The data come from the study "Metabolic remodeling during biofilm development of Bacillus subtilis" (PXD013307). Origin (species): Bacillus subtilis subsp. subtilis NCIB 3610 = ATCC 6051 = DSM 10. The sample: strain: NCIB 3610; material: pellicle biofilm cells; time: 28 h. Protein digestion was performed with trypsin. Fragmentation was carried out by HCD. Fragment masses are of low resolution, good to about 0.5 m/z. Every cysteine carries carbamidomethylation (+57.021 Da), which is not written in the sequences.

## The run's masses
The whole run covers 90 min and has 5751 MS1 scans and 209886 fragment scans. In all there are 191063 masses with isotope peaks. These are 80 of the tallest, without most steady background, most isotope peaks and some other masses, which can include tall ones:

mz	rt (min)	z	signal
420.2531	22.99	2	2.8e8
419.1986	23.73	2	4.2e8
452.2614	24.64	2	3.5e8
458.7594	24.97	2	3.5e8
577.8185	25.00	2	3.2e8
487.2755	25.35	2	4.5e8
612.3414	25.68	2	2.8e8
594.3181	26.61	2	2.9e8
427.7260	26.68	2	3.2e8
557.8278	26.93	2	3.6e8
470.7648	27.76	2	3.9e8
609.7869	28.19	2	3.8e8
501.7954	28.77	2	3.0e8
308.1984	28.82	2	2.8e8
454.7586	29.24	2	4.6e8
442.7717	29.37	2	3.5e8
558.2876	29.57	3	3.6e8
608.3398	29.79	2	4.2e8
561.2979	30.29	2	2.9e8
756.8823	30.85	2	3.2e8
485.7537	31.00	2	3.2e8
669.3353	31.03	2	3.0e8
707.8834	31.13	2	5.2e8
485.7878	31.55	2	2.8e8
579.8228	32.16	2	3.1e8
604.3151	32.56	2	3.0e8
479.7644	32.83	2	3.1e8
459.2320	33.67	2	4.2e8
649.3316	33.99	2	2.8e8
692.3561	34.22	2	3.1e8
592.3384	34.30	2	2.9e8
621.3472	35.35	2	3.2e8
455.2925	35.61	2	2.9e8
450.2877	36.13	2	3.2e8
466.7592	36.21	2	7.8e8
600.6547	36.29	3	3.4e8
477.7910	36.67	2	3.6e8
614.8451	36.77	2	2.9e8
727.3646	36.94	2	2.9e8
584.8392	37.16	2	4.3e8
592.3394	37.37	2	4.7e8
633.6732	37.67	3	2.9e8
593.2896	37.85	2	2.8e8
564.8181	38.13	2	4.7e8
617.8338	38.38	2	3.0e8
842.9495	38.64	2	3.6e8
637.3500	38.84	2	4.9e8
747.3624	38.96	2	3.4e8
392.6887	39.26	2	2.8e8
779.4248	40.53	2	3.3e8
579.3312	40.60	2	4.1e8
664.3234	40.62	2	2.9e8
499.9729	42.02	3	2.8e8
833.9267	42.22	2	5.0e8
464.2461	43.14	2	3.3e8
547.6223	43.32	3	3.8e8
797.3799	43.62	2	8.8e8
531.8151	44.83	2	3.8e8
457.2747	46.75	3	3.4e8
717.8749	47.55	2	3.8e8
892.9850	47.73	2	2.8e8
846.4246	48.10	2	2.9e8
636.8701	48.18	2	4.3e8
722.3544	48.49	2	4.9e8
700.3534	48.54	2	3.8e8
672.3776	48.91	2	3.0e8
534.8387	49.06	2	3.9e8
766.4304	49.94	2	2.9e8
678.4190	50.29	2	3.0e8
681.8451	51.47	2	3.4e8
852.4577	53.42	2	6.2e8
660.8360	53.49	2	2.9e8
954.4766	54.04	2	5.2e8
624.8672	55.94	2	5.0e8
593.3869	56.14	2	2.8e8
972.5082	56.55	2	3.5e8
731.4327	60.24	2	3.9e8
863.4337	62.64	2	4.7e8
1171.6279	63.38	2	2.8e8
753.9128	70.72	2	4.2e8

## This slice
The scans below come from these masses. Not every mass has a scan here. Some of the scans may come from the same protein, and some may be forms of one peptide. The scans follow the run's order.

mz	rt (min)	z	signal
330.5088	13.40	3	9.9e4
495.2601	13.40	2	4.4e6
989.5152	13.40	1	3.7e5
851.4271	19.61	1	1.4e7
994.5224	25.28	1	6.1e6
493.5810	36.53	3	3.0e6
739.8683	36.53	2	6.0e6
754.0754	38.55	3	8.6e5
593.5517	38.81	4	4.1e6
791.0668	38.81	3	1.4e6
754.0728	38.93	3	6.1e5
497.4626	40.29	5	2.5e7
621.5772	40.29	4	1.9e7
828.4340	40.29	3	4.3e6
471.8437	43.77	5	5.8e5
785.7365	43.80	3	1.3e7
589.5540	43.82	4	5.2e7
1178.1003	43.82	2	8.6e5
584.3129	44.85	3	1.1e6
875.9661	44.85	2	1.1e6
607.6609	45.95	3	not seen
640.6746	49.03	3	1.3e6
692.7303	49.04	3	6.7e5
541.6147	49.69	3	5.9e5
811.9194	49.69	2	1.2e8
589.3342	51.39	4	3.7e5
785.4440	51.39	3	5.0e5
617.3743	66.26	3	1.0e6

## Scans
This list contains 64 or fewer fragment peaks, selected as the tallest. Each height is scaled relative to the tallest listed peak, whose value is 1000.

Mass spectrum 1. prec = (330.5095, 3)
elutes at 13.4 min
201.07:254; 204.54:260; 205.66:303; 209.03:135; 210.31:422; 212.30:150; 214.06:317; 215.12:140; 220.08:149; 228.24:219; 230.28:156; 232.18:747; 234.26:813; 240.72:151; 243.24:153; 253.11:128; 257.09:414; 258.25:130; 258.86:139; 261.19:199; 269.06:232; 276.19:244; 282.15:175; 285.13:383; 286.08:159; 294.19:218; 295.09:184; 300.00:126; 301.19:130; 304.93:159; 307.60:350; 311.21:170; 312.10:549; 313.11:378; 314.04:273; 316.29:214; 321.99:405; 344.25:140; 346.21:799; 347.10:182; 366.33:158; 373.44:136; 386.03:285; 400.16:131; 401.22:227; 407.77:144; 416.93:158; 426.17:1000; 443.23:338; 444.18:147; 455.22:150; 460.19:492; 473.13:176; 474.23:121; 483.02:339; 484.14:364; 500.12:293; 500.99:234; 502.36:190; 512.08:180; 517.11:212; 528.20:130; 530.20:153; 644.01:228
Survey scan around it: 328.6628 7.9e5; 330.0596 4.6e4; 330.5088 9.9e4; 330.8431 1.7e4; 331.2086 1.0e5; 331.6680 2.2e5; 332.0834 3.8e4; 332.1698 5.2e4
Proposed sequence: KVTGSGNNGR (secure, 98%)
Source protein: Dihydrolipoyllysine-residue acetyltransferase component of pyruvate dehydrogenase complex (pdhC, P21883)
Annotated peaks:
214.06,y_2-H2O
228.24,b_2 or b_5-H2O^2
232.18,y_2
301.19,a_3
311.21,b_3-H2O
346.21,y_3
460.19,y_4
473.13,b_5
517.11,y_5
530.20,b_6

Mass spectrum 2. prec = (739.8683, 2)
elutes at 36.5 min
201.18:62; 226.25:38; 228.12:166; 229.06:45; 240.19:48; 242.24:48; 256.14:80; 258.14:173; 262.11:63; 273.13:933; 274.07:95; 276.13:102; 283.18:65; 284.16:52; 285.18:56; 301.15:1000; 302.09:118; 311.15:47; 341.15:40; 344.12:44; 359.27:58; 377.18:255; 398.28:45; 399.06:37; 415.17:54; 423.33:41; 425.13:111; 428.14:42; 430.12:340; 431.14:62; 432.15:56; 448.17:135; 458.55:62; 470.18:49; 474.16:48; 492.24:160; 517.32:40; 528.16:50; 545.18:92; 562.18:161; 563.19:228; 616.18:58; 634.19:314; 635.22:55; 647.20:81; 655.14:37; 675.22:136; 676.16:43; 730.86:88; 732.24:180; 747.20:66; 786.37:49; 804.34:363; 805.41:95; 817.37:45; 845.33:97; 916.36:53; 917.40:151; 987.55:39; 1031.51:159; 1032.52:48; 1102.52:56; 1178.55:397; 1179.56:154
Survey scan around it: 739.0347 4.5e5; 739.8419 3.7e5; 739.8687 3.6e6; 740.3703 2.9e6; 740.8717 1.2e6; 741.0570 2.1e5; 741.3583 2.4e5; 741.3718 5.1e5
Proposed sequence: HYFNIGIAADTEK (secure, 99%)
Source protein: Dihydrolipoyllysine-residue acetyltransferase component of pyruvate dehydrogenase complex (pdhC, P21883)
Annotated peaks:
258.14,y_2-H2O
273.13,a_2
276.13,y_2
283.18,b_2-H2O
301.15,b_2
377.18,y_3
430.12,b_3-H2O
448.17,b_3
474.16,y_4-H2O
492.24,y_4
545.18,b_4-NH3 or y_5-H2O
562.18,b_4
563.19,y_5
616.18,y_6-H2O
634.19,y_6
635.22,y_6 isotope
647.20,a_5
675.22,b_5
676.16,b_5 isotope
730.86,p-H2O^2
732.24,b_6
786.37,y_8-H2O
804.34,y_8
805.41,y_8 isotope
817.37,a_7
845.33,b_7
916.36,b_8
917.40,y_9
987.55,b_9
1031.51,y_10
1032.52,y_10 isotope
1102.52,b_10
1178.55,y_11
1179.56,y_11 isotope

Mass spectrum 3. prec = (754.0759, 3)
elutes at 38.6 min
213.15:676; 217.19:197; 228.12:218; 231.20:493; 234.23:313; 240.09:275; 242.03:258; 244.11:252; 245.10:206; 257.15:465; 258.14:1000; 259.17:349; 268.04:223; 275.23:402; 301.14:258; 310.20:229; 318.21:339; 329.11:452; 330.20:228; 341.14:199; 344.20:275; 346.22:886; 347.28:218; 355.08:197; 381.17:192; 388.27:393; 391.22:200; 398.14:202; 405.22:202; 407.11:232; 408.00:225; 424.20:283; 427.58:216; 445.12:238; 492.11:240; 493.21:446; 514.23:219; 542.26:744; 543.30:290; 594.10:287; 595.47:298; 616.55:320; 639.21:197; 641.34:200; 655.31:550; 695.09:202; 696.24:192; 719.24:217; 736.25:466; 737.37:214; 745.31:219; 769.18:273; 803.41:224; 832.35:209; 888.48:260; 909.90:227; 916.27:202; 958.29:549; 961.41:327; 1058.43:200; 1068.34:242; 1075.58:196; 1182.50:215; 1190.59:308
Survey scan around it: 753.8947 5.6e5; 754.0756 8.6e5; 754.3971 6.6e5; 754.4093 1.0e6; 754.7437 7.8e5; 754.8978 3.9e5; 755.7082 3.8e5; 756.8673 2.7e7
Proposed sequence: K[+70.0419]FPVLNTSIDDKTDEVIQK (probable, 90%)
Source protein: Dihydrolipoyllysine-residue acetyltransferase component of pyruvate dehydrogenase complex (pdhC, P21883)
Annotated peaks:
257.15,y_2-H2O
258.14,y_2-NH3
275.23,y_2
318.21,a_2
346.22,b_2
388.27,y_3
542.26,b_4
543.30,b_4 isotope
616.55,y_5
639.21,y_17^3
655.31,b_5
803.41,y_14^2
832.35,y_7
958.29,y_17^2
1075.58,y_9
1190.59,y_10

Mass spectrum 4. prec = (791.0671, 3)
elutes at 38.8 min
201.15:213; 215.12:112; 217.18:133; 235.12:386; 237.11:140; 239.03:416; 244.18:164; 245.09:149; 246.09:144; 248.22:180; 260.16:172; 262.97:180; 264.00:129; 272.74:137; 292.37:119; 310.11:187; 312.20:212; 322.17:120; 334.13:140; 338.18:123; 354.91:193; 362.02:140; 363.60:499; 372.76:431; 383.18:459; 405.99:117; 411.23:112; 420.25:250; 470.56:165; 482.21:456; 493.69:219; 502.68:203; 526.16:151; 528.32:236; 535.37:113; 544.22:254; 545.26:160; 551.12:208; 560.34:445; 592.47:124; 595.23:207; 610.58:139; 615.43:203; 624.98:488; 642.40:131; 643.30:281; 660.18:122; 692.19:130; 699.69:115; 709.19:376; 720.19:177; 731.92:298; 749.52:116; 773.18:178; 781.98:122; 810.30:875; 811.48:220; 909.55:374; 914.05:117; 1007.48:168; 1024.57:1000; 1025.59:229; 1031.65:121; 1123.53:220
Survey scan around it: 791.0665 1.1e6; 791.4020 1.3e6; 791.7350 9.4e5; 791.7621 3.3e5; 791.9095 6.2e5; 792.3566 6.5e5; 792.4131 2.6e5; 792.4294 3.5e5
Proposed sequence: HTAPHVTLM[+15.9949]DEVDVTNLVAHR (secure, 99%)
Source protein: Dihydrolipoyllysine-residue acetyltransferase component of pyruvate dehydrogenase complex (pdhC, P21883)
Annotated peaks:
239.03,b_2
272.74,b_5^2
310.11,b_3
312.20,y_2
322.17,b_6^2
372.76,b_7^2
383.18,y_3
482.21,y_4
502.68,b_9^2
526.16,b_5-H2O
544.22,b_5
560.34,b_10^2
595.23,y_5
624.98,b_11^2
643.30,b_6
709.19,y_6
731.92,b_13^2
810.30,y_7
811.48,y_7 isotope
909.55,y_8
1007.48,y_9-NH3
1024.57,y_9
1025.59,y_9 isotope
1031.65,y_18^2
1123.53,y_10

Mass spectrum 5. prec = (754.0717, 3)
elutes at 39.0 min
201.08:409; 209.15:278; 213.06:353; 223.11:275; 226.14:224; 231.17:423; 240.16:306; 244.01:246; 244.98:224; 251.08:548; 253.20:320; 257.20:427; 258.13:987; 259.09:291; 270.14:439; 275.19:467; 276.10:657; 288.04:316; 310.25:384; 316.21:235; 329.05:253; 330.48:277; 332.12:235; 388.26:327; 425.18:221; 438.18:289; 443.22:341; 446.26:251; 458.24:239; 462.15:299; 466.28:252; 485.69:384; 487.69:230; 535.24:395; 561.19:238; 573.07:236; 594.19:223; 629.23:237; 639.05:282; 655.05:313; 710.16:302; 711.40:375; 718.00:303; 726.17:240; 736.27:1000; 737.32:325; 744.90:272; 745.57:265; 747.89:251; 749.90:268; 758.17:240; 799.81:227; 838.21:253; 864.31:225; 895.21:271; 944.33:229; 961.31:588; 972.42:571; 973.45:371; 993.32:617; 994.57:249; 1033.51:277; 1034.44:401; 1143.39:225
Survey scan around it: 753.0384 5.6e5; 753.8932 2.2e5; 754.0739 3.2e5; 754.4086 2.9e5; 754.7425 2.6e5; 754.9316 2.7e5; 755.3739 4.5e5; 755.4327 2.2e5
Proposed sequence: K[+70.0419]FPVLNTSIDDKTDEVIQK (outside chance, 15%) or KFPVLNTSIDDK[+70.0419]TDEVIQK (outside chance, 10%) or other (favoured, 75%)
The peaks do not settle the modification site.
Source protein: Dihydrolipoyllysine-residue acetyltransferase component of pyruvate dehydrogenase complex (pdhC, P21883), if the peptide is right
Annotated peaks (first sequence):
257.20,y_2-H2O
275.19,y_2
388.26,y_3
425.18,b_3-H2O
443.22,b_3
639.05,y_17^3
993.32,b_17^2

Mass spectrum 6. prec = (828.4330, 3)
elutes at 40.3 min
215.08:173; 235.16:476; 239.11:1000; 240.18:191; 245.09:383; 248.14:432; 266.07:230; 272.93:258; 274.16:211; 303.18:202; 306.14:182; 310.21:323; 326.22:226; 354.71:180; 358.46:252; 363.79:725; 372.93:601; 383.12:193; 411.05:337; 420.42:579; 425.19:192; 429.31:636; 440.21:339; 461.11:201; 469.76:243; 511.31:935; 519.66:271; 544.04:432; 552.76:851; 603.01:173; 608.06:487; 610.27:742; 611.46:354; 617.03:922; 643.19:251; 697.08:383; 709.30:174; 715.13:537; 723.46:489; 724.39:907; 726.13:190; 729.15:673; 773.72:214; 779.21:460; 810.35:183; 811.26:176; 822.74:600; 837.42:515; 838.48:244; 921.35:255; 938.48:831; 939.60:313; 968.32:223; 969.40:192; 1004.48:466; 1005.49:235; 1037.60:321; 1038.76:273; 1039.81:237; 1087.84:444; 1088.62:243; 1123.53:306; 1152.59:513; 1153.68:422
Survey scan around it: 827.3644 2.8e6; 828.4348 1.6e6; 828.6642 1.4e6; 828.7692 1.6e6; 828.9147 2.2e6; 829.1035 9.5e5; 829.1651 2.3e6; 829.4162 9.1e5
Compared with scan 4, this peptide measures about 112.10 Da heavier. Shared peaks include scan 4's b_2, b_3, b_6 and b_7^2. Moved by the same mass, divided by the ion's charge: that scan's y_18^2 to 1087.84 (y_19^2 here).
Proposed sequence: HTAPHVTLMDEVDVTNLVAHRK (secure, 99%)
Source protein: Dihydrolipoyllysine-residue acetyltransferase component of pyruvate dehydrogenase complex (pdhC, P21883)
Annotated peaks:
239.11,b_2
303.18,y_2
310.21,b_3
372.93,b_7^2
429.31,b_8^2
440.21,y_3
461.11,y_12^3
469.76,y_8^2
511.31,y_4
610.27,y_5
611.46,y_5 isotope
617.03,b_11^2
643.19,b_6
723.46,y_6
773.72,b_14^2 or b_21-H2O^3
822.74,p-H2O^3
837.42,y_7
838.48,y_7 isotope
921.35,y_16^2 or y_8-NH3
938.48,y_8
939.60,y_8 isotope
1037.60,y_9
1087.84,y_19^2
1123.53,y_20^2
1152.59,y_10
1153.68,y_10 isotope

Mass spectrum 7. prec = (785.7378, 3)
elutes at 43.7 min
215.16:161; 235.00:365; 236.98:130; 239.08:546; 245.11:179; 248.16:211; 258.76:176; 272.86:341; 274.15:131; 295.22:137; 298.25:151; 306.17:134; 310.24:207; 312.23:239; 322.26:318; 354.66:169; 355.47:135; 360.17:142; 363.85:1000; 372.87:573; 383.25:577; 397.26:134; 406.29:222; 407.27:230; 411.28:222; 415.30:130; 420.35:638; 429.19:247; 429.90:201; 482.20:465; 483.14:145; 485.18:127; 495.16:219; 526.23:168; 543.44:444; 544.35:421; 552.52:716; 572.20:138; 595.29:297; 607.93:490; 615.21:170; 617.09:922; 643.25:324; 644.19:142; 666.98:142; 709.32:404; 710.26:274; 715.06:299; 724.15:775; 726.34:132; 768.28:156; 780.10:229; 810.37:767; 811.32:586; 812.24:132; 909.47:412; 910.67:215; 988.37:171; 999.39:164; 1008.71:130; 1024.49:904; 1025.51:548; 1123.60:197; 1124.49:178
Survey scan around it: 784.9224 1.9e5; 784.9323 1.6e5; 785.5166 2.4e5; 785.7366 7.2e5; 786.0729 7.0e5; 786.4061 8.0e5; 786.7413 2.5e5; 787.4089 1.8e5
Against scan 4, this peptide measures about 15.99 Da lighter. Recurring here: that scan's y_3, y_4, y_5, y_6, y_7, y_8, y_9 and y_10. Moved by the same mass, divided by the ion's charge: scan 4's b_10^2 to 552.52, b_11^2 to 617.09, b_13^2 to 724.15.
Proposed sequence: HTAPHVTLMDEVDVTNLVAHR (secure, 99%)
Source protein: Dihydrolipoyllysine-residue acetyltransferase component of pyruvate dehydrogenase complex (pdhC, P21883)
Annotated peaks:
239.08,b_2
272.86,b_5^2
298.25,y_5^2
312.23,y_2
322.26,b_6^2
372.87,b_7^2
383.25,y_3
407.27,b_4
429.19,b_8^2
482.20,y_4
483.14,y_4 isotope
526.23,b_5-H2O
552.52,b_10^2
595.29,y_5
607.93,b_11-H2O^2
617.09,b_11^2
643.25,b_6
644.19,b_6 isotope
709.32,y_6
724.15,b_13^2
726.34,b_7-H2O
810.37,y_7
909.47,y_8
910.67,y_8 isotope
988.37,b_9
1024.49,y_9
1025.51,y_9 isotope
1123.60,y_10

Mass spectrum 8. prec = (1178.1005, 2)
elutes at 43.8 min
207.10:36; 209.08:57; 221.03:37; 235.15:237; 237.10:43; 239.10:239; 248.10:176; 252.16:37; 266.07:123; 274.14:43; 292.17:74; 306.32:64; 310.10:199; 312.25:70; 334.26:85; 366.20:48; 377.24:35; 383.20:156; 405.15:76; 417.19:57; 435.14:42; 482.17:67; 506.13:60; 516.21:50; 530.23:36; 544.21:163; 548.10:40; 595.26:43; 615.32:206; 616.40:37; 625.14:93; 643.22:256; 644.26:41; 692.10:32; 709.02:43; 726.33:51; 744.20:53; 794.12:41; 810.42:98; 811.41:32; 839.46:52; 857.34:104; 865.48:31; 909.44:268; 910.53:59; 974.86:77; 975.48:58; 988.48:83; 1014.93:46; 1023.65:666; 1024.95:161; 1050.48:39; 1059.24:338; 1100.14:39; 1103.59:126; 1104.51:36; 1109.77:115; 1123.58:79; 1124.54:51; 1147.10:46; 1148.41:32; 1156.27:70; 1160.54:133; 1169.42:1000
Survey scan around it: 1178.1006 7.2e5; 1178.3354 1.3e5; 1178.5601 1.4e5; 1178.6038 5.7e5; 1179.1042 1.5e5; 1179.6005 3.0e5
The same neutral mass as scan 7, in a different charge state and at about the same time. The peaks in common include that scan's b_9, y_2, y_3, y_4, y_5, y_7, y_8 and y_10.
Proposed sequence: HTAPHVTLMDEVDVTNLVAHR (secure, 99%)
Source protein: Dihydrolipoyllysine-residue acetyltransferase component of pyruvate dehydrogenase complex (pdhC, P21883)
Annotated peaks:
221.03,b_2-H2O
239.10,b_2
292.17,b_3-H2O
310.10,b_3
312.25,y_2
366.20,y_3-NH3
383.20,y_3
482.17,y_4
516.21,a_5
544.21,b_5
595.26,y_5
615.32,a_6
625.14,b_6-H2O
643.22,b_6
644.26,b_6 isotope
726.33,b_7-H2O
744.20,b_7
810.42,y_7
811.41,y_7 isotope
839.46,b_8-H2O
857.34,b_8
909.44,y_8
910.53,y_8 isotope
988.48,b_9
1023.65,y_18^2
1059.24,y_19^2
1103.59,b_10
1104.51,b_10 isotope
1109.77,y_20^2
1123.58,y_10
1124.54,y_10 isotope
1169.42,p-H2O^2

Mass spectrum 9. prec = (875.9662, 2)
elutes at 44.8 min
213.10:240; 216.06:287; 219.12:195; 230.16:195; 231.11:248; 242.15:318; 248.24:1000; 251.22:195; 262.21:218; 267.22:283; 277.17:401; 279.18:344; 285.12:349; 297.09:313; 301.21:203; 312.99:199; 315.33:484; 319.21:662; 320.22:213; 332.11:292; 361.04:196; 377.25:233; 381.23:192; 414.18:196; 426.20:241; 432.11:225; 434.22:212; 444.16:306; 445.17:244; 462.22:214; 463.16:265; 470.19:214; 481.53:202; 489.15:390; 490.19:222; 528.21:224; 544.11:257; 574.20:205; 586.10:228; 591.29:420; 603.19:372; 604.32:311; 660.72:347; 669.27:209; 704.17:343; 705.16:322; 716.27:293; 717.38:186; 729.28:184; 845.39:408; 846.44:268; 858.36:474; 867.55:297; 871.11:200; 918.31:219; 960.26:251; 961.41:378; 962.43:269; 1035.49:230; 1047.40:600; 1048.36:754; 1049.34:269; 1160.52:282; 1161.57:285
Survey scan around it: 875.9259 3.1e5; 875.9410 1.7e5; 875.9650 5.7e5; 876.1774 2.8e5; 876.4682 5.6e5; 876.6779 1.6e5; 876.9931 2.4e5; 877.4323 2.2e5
Proposed sequence: KSVFEISDEINGLATK (secure, 99%)
Source protein: Dihydrolipoyllysine-residue acetyltransferase component of pyruvate dehydrogenase complex (pdhC, P21883)
Annotated peaks:
216.06,b_2
230.16,y_2-H2O
231.11,y_2-NH3
248.24,y_2
297.09,b_3-H2O
301.21,y_3-H2O
315.33,b_3
319.21,y_3
414.18,y_4-H2O or y_8-H2O^2
432.11,y_4
434.22,a_4
444.16,b_4-H2O
462.22,b_4
489.15,y_5
574.20,b_5-NH3
591.29,b_5
603.19,y_6
704.17,b_6
716.27,y_7
845.39,y_8
846.44,y_8 isotope
960.26,y_9
1035.49,b_9
1047.40,y_10
1160.52,y_11

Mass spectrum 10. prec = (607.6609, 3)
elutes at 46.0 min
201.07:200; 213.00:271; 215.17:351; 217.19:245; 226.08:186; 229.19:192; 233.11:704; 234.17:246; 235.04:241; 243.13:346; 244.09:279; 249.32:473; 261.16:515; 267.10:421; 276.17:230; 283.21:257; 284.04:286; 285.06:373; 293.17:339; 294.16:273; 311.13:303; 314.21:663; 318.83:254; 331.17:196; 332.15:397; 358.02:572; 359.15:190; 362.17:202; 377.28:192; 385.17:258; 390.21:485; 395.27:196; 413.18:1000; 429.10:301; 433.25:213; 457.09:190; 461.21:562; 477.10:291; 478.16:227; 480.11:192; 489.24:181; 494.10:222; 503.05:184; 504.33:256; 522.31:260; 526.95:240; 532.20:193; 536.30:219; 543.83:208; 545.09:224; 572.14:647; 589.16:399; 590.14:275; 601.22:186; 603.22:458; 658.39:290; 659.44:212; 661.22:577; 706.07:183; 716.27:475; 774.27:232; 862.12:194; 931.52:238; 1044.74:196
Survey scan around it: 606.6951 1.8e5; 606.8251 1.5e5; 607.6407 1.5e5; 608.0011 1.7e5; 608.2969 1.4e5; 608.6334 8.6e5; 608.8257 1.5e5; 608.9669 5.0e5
Compared with scan 9, this peptide measures about 70.04 Da heavier. Recurring here: scan 9's y_5, y_6 and y_7. Moved by the same mass: that scan's b_3 to 385.17, b_4 to 532.20, b_5 to 661.22, b_6 to 774.27.
Proposed sequence: K[+70.0419]SVFEISDEINGLATK (probable, 85%) or other (outside chance, 15%)
Source protein: Dihydrolipoyllysine-residue acetyltransferase component of pyruvate dehydrogenase complex (pdhC, P21883)
Annotated peaks:
331.17,b_5^2
385.17,b_3
489.24,y_5
532.20,b_4
603.22,y_6
661.22,b_5
716.27,y_7
774.27,b_6

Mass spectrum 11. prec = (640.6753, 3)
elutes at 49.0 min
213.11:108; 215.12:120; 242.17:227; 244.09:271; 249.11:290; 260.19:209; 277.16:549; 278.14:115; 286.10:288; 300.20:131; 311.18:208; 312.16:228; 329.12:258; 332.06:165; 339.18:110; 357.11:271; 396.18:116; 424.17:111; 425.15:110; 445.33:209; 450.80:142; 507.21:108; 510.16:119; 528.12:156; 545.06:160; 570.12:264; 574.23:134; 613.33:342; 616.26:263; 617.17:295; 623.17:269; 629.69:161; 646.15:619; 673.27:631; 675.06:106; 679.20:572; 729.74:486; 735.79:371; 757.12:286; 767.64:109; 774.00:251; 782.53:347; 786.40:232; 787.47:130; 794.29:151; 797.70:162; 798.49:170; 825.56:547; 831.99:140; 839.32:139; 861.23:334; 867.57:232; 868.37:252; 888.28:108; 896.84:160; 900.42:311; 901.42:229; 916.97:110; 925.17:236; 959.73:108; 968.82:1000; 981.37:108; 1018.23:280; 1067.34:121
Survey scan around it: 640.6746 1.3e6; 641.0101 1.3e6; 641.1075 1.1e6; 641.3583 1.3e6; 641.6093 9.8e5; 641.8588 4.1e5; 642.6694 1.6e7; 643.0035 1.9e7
Proposed sequence: no confident match

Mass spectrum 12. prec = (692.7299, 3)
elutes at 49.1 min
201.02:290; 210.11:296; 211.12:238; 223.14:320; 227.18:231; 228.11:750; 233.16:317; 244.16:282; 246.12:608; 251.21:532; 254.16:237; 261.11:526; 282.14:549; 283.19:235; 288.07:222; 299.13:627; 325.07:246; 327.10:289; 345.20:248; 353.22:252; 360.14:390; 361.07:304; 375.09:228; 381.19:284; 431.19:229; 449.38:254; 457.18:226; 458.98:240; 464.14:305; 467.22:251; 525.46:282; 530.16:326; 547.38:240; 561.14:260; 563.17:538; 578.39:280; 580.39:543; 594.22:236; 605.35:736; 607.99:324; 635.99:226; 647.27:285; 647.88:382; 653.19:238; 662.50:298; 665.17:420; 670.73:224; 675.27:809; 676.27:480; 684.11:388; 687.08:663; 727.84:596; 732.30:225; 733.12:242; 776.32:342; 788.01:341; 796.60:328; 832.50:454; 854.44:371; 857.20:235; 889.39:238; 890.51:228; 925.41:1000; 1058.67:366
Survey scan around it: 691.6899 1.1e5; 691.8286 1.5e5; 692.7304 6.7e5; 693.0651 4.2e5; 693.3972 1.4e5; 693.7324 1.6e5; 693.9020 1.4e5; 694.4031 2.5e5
Proposed sequence: none found

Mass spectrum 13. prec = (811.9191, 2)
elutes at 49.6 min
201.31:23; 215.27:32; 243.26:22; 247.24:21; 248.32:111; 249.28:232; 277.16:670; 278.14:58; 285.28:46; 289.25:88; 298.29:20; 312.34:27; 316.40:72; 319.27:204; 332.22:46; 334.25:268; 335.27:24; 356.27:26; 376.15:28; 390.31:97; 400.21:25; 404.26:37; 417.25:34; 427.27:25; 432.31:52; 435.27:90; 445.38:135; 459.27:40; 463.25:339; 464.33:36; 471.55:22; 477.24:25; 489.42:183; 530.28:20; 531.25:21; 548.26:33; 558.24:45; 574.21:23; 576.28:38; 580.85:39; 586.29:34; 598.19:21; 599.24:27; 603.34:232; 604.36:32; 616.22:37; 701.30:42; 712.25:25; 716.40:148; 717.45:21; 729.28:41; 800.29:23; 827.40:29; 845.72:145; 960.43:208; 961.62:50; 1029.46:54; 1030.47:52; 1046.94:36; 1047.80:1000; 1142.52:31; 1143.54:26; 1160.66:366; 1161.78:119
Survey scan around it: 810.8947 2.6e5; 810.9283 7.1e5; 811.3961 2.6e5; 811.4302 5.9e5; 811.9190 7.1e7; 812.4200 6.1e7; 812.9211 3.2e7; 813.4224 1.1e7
Against scan 9, this peptide measures about 128.09 Da lighter. Shared peaks include scan 9's y_4, y_5, y_6, y_7, y_8, y_9, y_10 and y_11. Shifted by that mass: scan 9's b_4 to 334.25 (b_3 here), b_5 to 463.25 (b_4 here), b_6 to 576.28 (b_5 here).
Proposed sequence: SVFEISDEINGLATK (secure, 99%)
Source protein: Dihydrolipoyllysine-residue acetyltransferase component of pyruvate dehydrogenase complex (pdhC, P21883)
Annotated peaks:
248.32,y_2
319.27,y_3
334.25,b_3
432.31,y_4
435.27,a_4
445.38,b_4-H2O
463.25,b_4
464.33,b_4 isotope
489.42,y_5
548.26,a_5
558.24,b_5-H2O
576.28,b_5
586.29,y_6-NH3
603.34,y_6
604.36,y_6 isotope
716.40,y_7
717.45,y_7 isotope
845.72,y_8
960.43,y_9
961.62,y_9 isotope
1047.80,y_10
1160.66,y_11
1161.78,y_11 isotope

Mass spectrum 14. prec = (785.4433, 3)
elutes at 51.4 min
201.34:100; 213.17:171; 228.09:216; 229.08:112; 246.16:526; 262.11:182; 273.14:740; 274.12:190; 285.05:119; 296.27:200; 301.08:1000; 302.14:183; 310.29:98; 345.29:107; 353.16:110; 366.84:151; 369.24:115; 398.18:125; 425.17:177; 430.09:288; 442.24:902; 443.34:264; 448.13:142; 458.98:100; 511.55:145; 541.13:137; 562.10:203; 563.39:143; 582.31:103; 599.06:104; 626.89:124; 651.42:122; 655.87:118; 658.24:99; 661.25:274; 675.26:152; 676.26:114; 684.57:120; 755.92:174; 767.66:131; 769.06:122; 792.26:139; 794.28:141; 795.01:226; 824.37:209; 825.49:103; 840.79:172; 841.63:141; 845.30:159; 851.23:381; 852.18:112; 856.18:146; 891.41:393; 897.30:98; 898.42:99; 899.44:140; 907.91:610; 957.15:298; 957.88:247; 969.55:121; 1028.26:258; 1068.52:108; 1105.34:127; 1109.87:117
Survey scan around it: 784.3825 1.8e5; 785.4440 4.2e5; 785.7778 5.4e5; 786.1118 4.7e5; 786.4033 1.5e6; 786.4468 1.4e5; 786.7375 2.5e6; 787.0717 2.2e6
Compared with scan 2, this peptide measures about 875.59 Da heavier. Shared peaks include scan 2's b_2, b_3, b_4, b_5 and b_7.
Proposed sequence: HYFNIGIAADTEK[+70.0419]GLLVPVVK (uncertain, 55%) or other (uncertain, 45%)
Source protein: Dihydrolipoyllysine-residue acetyltransferase component of pyruvate dehydrogenase complex (pdhC, P21883), if the peptide is right
Annotated peaks:
228.09,y_2-H2O
246.16,y_2
273.14,a_2
301.08,b_2
345.29,y_3
366.84,b_6^2
430.09,b_3-H2O
442.24,y_4
443.34,y_4 isotope
448.13,b_3
458.98,b_8^2
562.10,b_4
626.89,y_11^2
675.26,b_5
684.57,y_12^2
755.92,y_14^2
794.28,b_14^2
824.37,y_8
825.49,y_8 isotope
840.79,y_16^2
845.30,b_7
851.23,b_15^2
897.30,y_17^2
898.42,b_8-H2O or b_16-H2O^2
907.91,b_16^2
957.15,b_17^2

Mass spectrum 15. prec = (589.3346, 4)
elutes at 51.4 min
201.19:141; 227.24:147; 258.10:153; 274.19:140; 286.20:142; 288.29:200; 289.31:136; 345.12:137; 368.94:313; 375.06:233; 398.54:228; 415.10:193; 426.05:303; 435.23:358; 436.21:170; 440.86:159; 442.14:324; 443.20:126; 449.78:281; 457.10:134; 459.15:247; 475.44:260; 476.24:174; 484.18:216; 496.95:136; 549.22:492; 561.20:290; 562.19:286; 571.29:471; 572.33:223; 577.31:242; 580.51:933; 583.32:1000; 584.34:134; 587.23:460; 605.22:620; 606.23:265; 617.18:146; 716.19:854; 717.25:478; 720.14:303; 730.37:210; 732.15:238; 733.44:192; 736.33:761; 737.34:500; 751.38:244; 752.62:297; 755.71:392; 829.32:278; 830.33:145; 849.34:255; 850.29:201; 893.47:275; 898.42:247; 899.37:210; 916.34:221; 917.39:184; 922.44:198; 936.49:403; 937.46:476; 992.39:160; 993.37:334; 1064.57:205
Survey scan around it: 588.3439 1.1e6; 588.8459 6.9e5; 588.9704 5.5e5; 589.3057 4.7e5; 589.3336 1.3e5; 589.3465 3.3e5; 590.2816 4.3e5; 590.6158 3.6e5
Proposed sequence: unassigned

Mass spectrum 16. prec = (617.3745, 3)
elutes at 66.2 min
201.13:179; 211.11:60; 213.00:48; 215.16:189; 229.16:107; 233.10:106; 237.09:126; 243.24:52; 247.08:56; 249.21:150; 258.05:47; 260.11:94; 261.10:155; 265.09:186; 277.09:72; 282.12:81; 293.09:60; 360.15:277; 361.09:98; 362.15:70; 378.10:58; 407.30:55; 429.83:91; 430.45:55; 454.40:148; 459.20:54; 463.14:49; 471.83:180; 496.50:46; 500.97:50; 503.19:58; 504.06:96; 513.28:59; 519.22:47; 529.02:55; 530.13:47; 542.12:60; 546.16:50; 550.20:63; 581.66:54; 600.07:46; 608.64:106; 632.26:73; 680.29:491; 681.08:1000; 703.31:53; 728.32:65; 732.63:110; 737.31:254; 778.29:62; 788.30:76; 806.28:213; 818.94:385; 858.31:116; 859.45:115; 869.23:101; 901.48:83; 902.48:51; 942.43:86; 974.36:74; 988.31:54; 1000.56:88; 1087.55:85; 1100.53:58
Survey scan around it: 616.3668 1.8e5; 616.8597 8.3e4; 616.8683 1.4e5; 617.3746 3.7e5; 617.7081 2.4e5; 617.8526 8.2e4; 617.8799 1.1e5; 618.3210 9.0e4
Proposed sequence: LTYLPYVVK[+70.0419]ALTSALK (uncertain, 50%) or other (uncertain, 50%)
Source protein: Dihydrolipoyllysine-residue acetyltransferase component of pyruvate dehydrogenase complex (pdhC, P21883), if the peptide is right
Annotated peaks:
215.16,b_2
243.24,y_2-NH3
260.11,y_2
360.15,b_3-H2O
361.09,b_3-H2O isotope
378.10,b_3
500.97,y_9^2
519.22,y_5
680.29,y_12^2
703.31,y_7
737.31,y_13^2
818.94,y_14^2
869.23,y_15^2
901.48,y_8
902.48,y_8 isotope
1000.56,y_9

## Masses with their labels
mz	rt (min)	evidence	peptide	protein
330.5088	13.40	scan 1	KVTGSGNNGR	pdhC
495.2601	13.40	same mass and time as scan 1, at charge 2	KVTGSGNNGR	pdhC
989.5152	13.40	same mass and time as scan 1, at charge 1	KVTGSGNNGR	pdhC
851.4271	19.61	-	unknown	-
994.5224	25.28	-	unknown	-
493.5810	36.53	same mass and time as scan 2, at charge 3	HYFNIGIAADTEK	pdhC
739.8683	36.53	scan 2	HYFNIGIAADTEK	pdhC
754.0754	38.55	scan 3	K[+70.0419]FPVLNTSIDDKTDEVIQK	pdhC
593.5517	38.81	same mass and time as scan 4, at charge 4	HTAPHVTLM[+15.9949]DEVDVTNLVAHR	pdhC
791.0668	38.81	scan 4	HTAPHVTLM[+15.9949]DEVDVTNLVAHR	pdhC
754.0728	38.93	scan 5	K[+70.0419]FPVLNTSIDDKTDEVIQK (only a guess)	pdhC, if the peptide is right
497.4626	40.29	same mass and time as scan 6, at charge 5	HTAPHVTLMDEVDVTNLVAHRK	pdhC
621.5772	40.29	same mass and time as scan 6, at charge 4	HTAPHVTLMDEVDVTNLVAHRK	pdhC
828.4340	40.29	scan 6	HTAPHVTLMDEVDVTNLVAHRK	pdhC
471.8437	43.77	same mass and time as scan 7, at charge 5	HTAPHVTLMDEVDVTNLVAHR	pdhC
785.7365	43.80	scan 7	HTAPHVTLMDEVDVTNLVAHR	pdhC
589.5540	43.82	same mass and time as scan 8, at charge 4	HTAPHVTLMDEVDVTNLVAHR	pdhC
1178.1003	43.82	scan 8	HTAPHVTLMDEVDVTNLVAHR	pdhC
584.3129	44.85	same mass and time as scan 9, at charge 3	KSVFEISDEINGLATK	pdhC
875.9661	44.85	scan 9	KSVFEISDEINGLATK	pdhC
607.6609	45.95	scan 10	K[+70.0419]SVFEISDEINGLATK	pdhC
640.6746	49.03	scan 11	unknown	-
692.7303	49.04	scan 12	unknown	-
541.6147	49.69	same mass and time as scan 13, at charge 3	SVFEISDEINGLATK	pdhC
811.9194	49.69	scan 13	SVFEISDEINGLATK	pdhC
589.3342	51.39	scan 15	unknown	-
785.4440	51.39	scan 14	HYFNIGIAADTEK[+70.0419]GLLVPVVK (uncertain)	pdhC, if the peptide is right
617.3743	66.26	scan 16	LTYLPYVVK[+70.0419]ALTSALK (only a guess)	pdhC, if the peptide is right

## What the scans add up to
- Scans 1, 2, 3, 4, 6, 7, 8, 9, 10 and 13: 7 peptides of Dihydrolipoyllysine-residue acetyltransferase component of pyruvate dehydrogenase complex (pdhC, P21883). These scans cover residues 159-168, 233-254, 283-314 and 327-342 of its 442 residues. Scans 5, 14 and 16 may belong here too.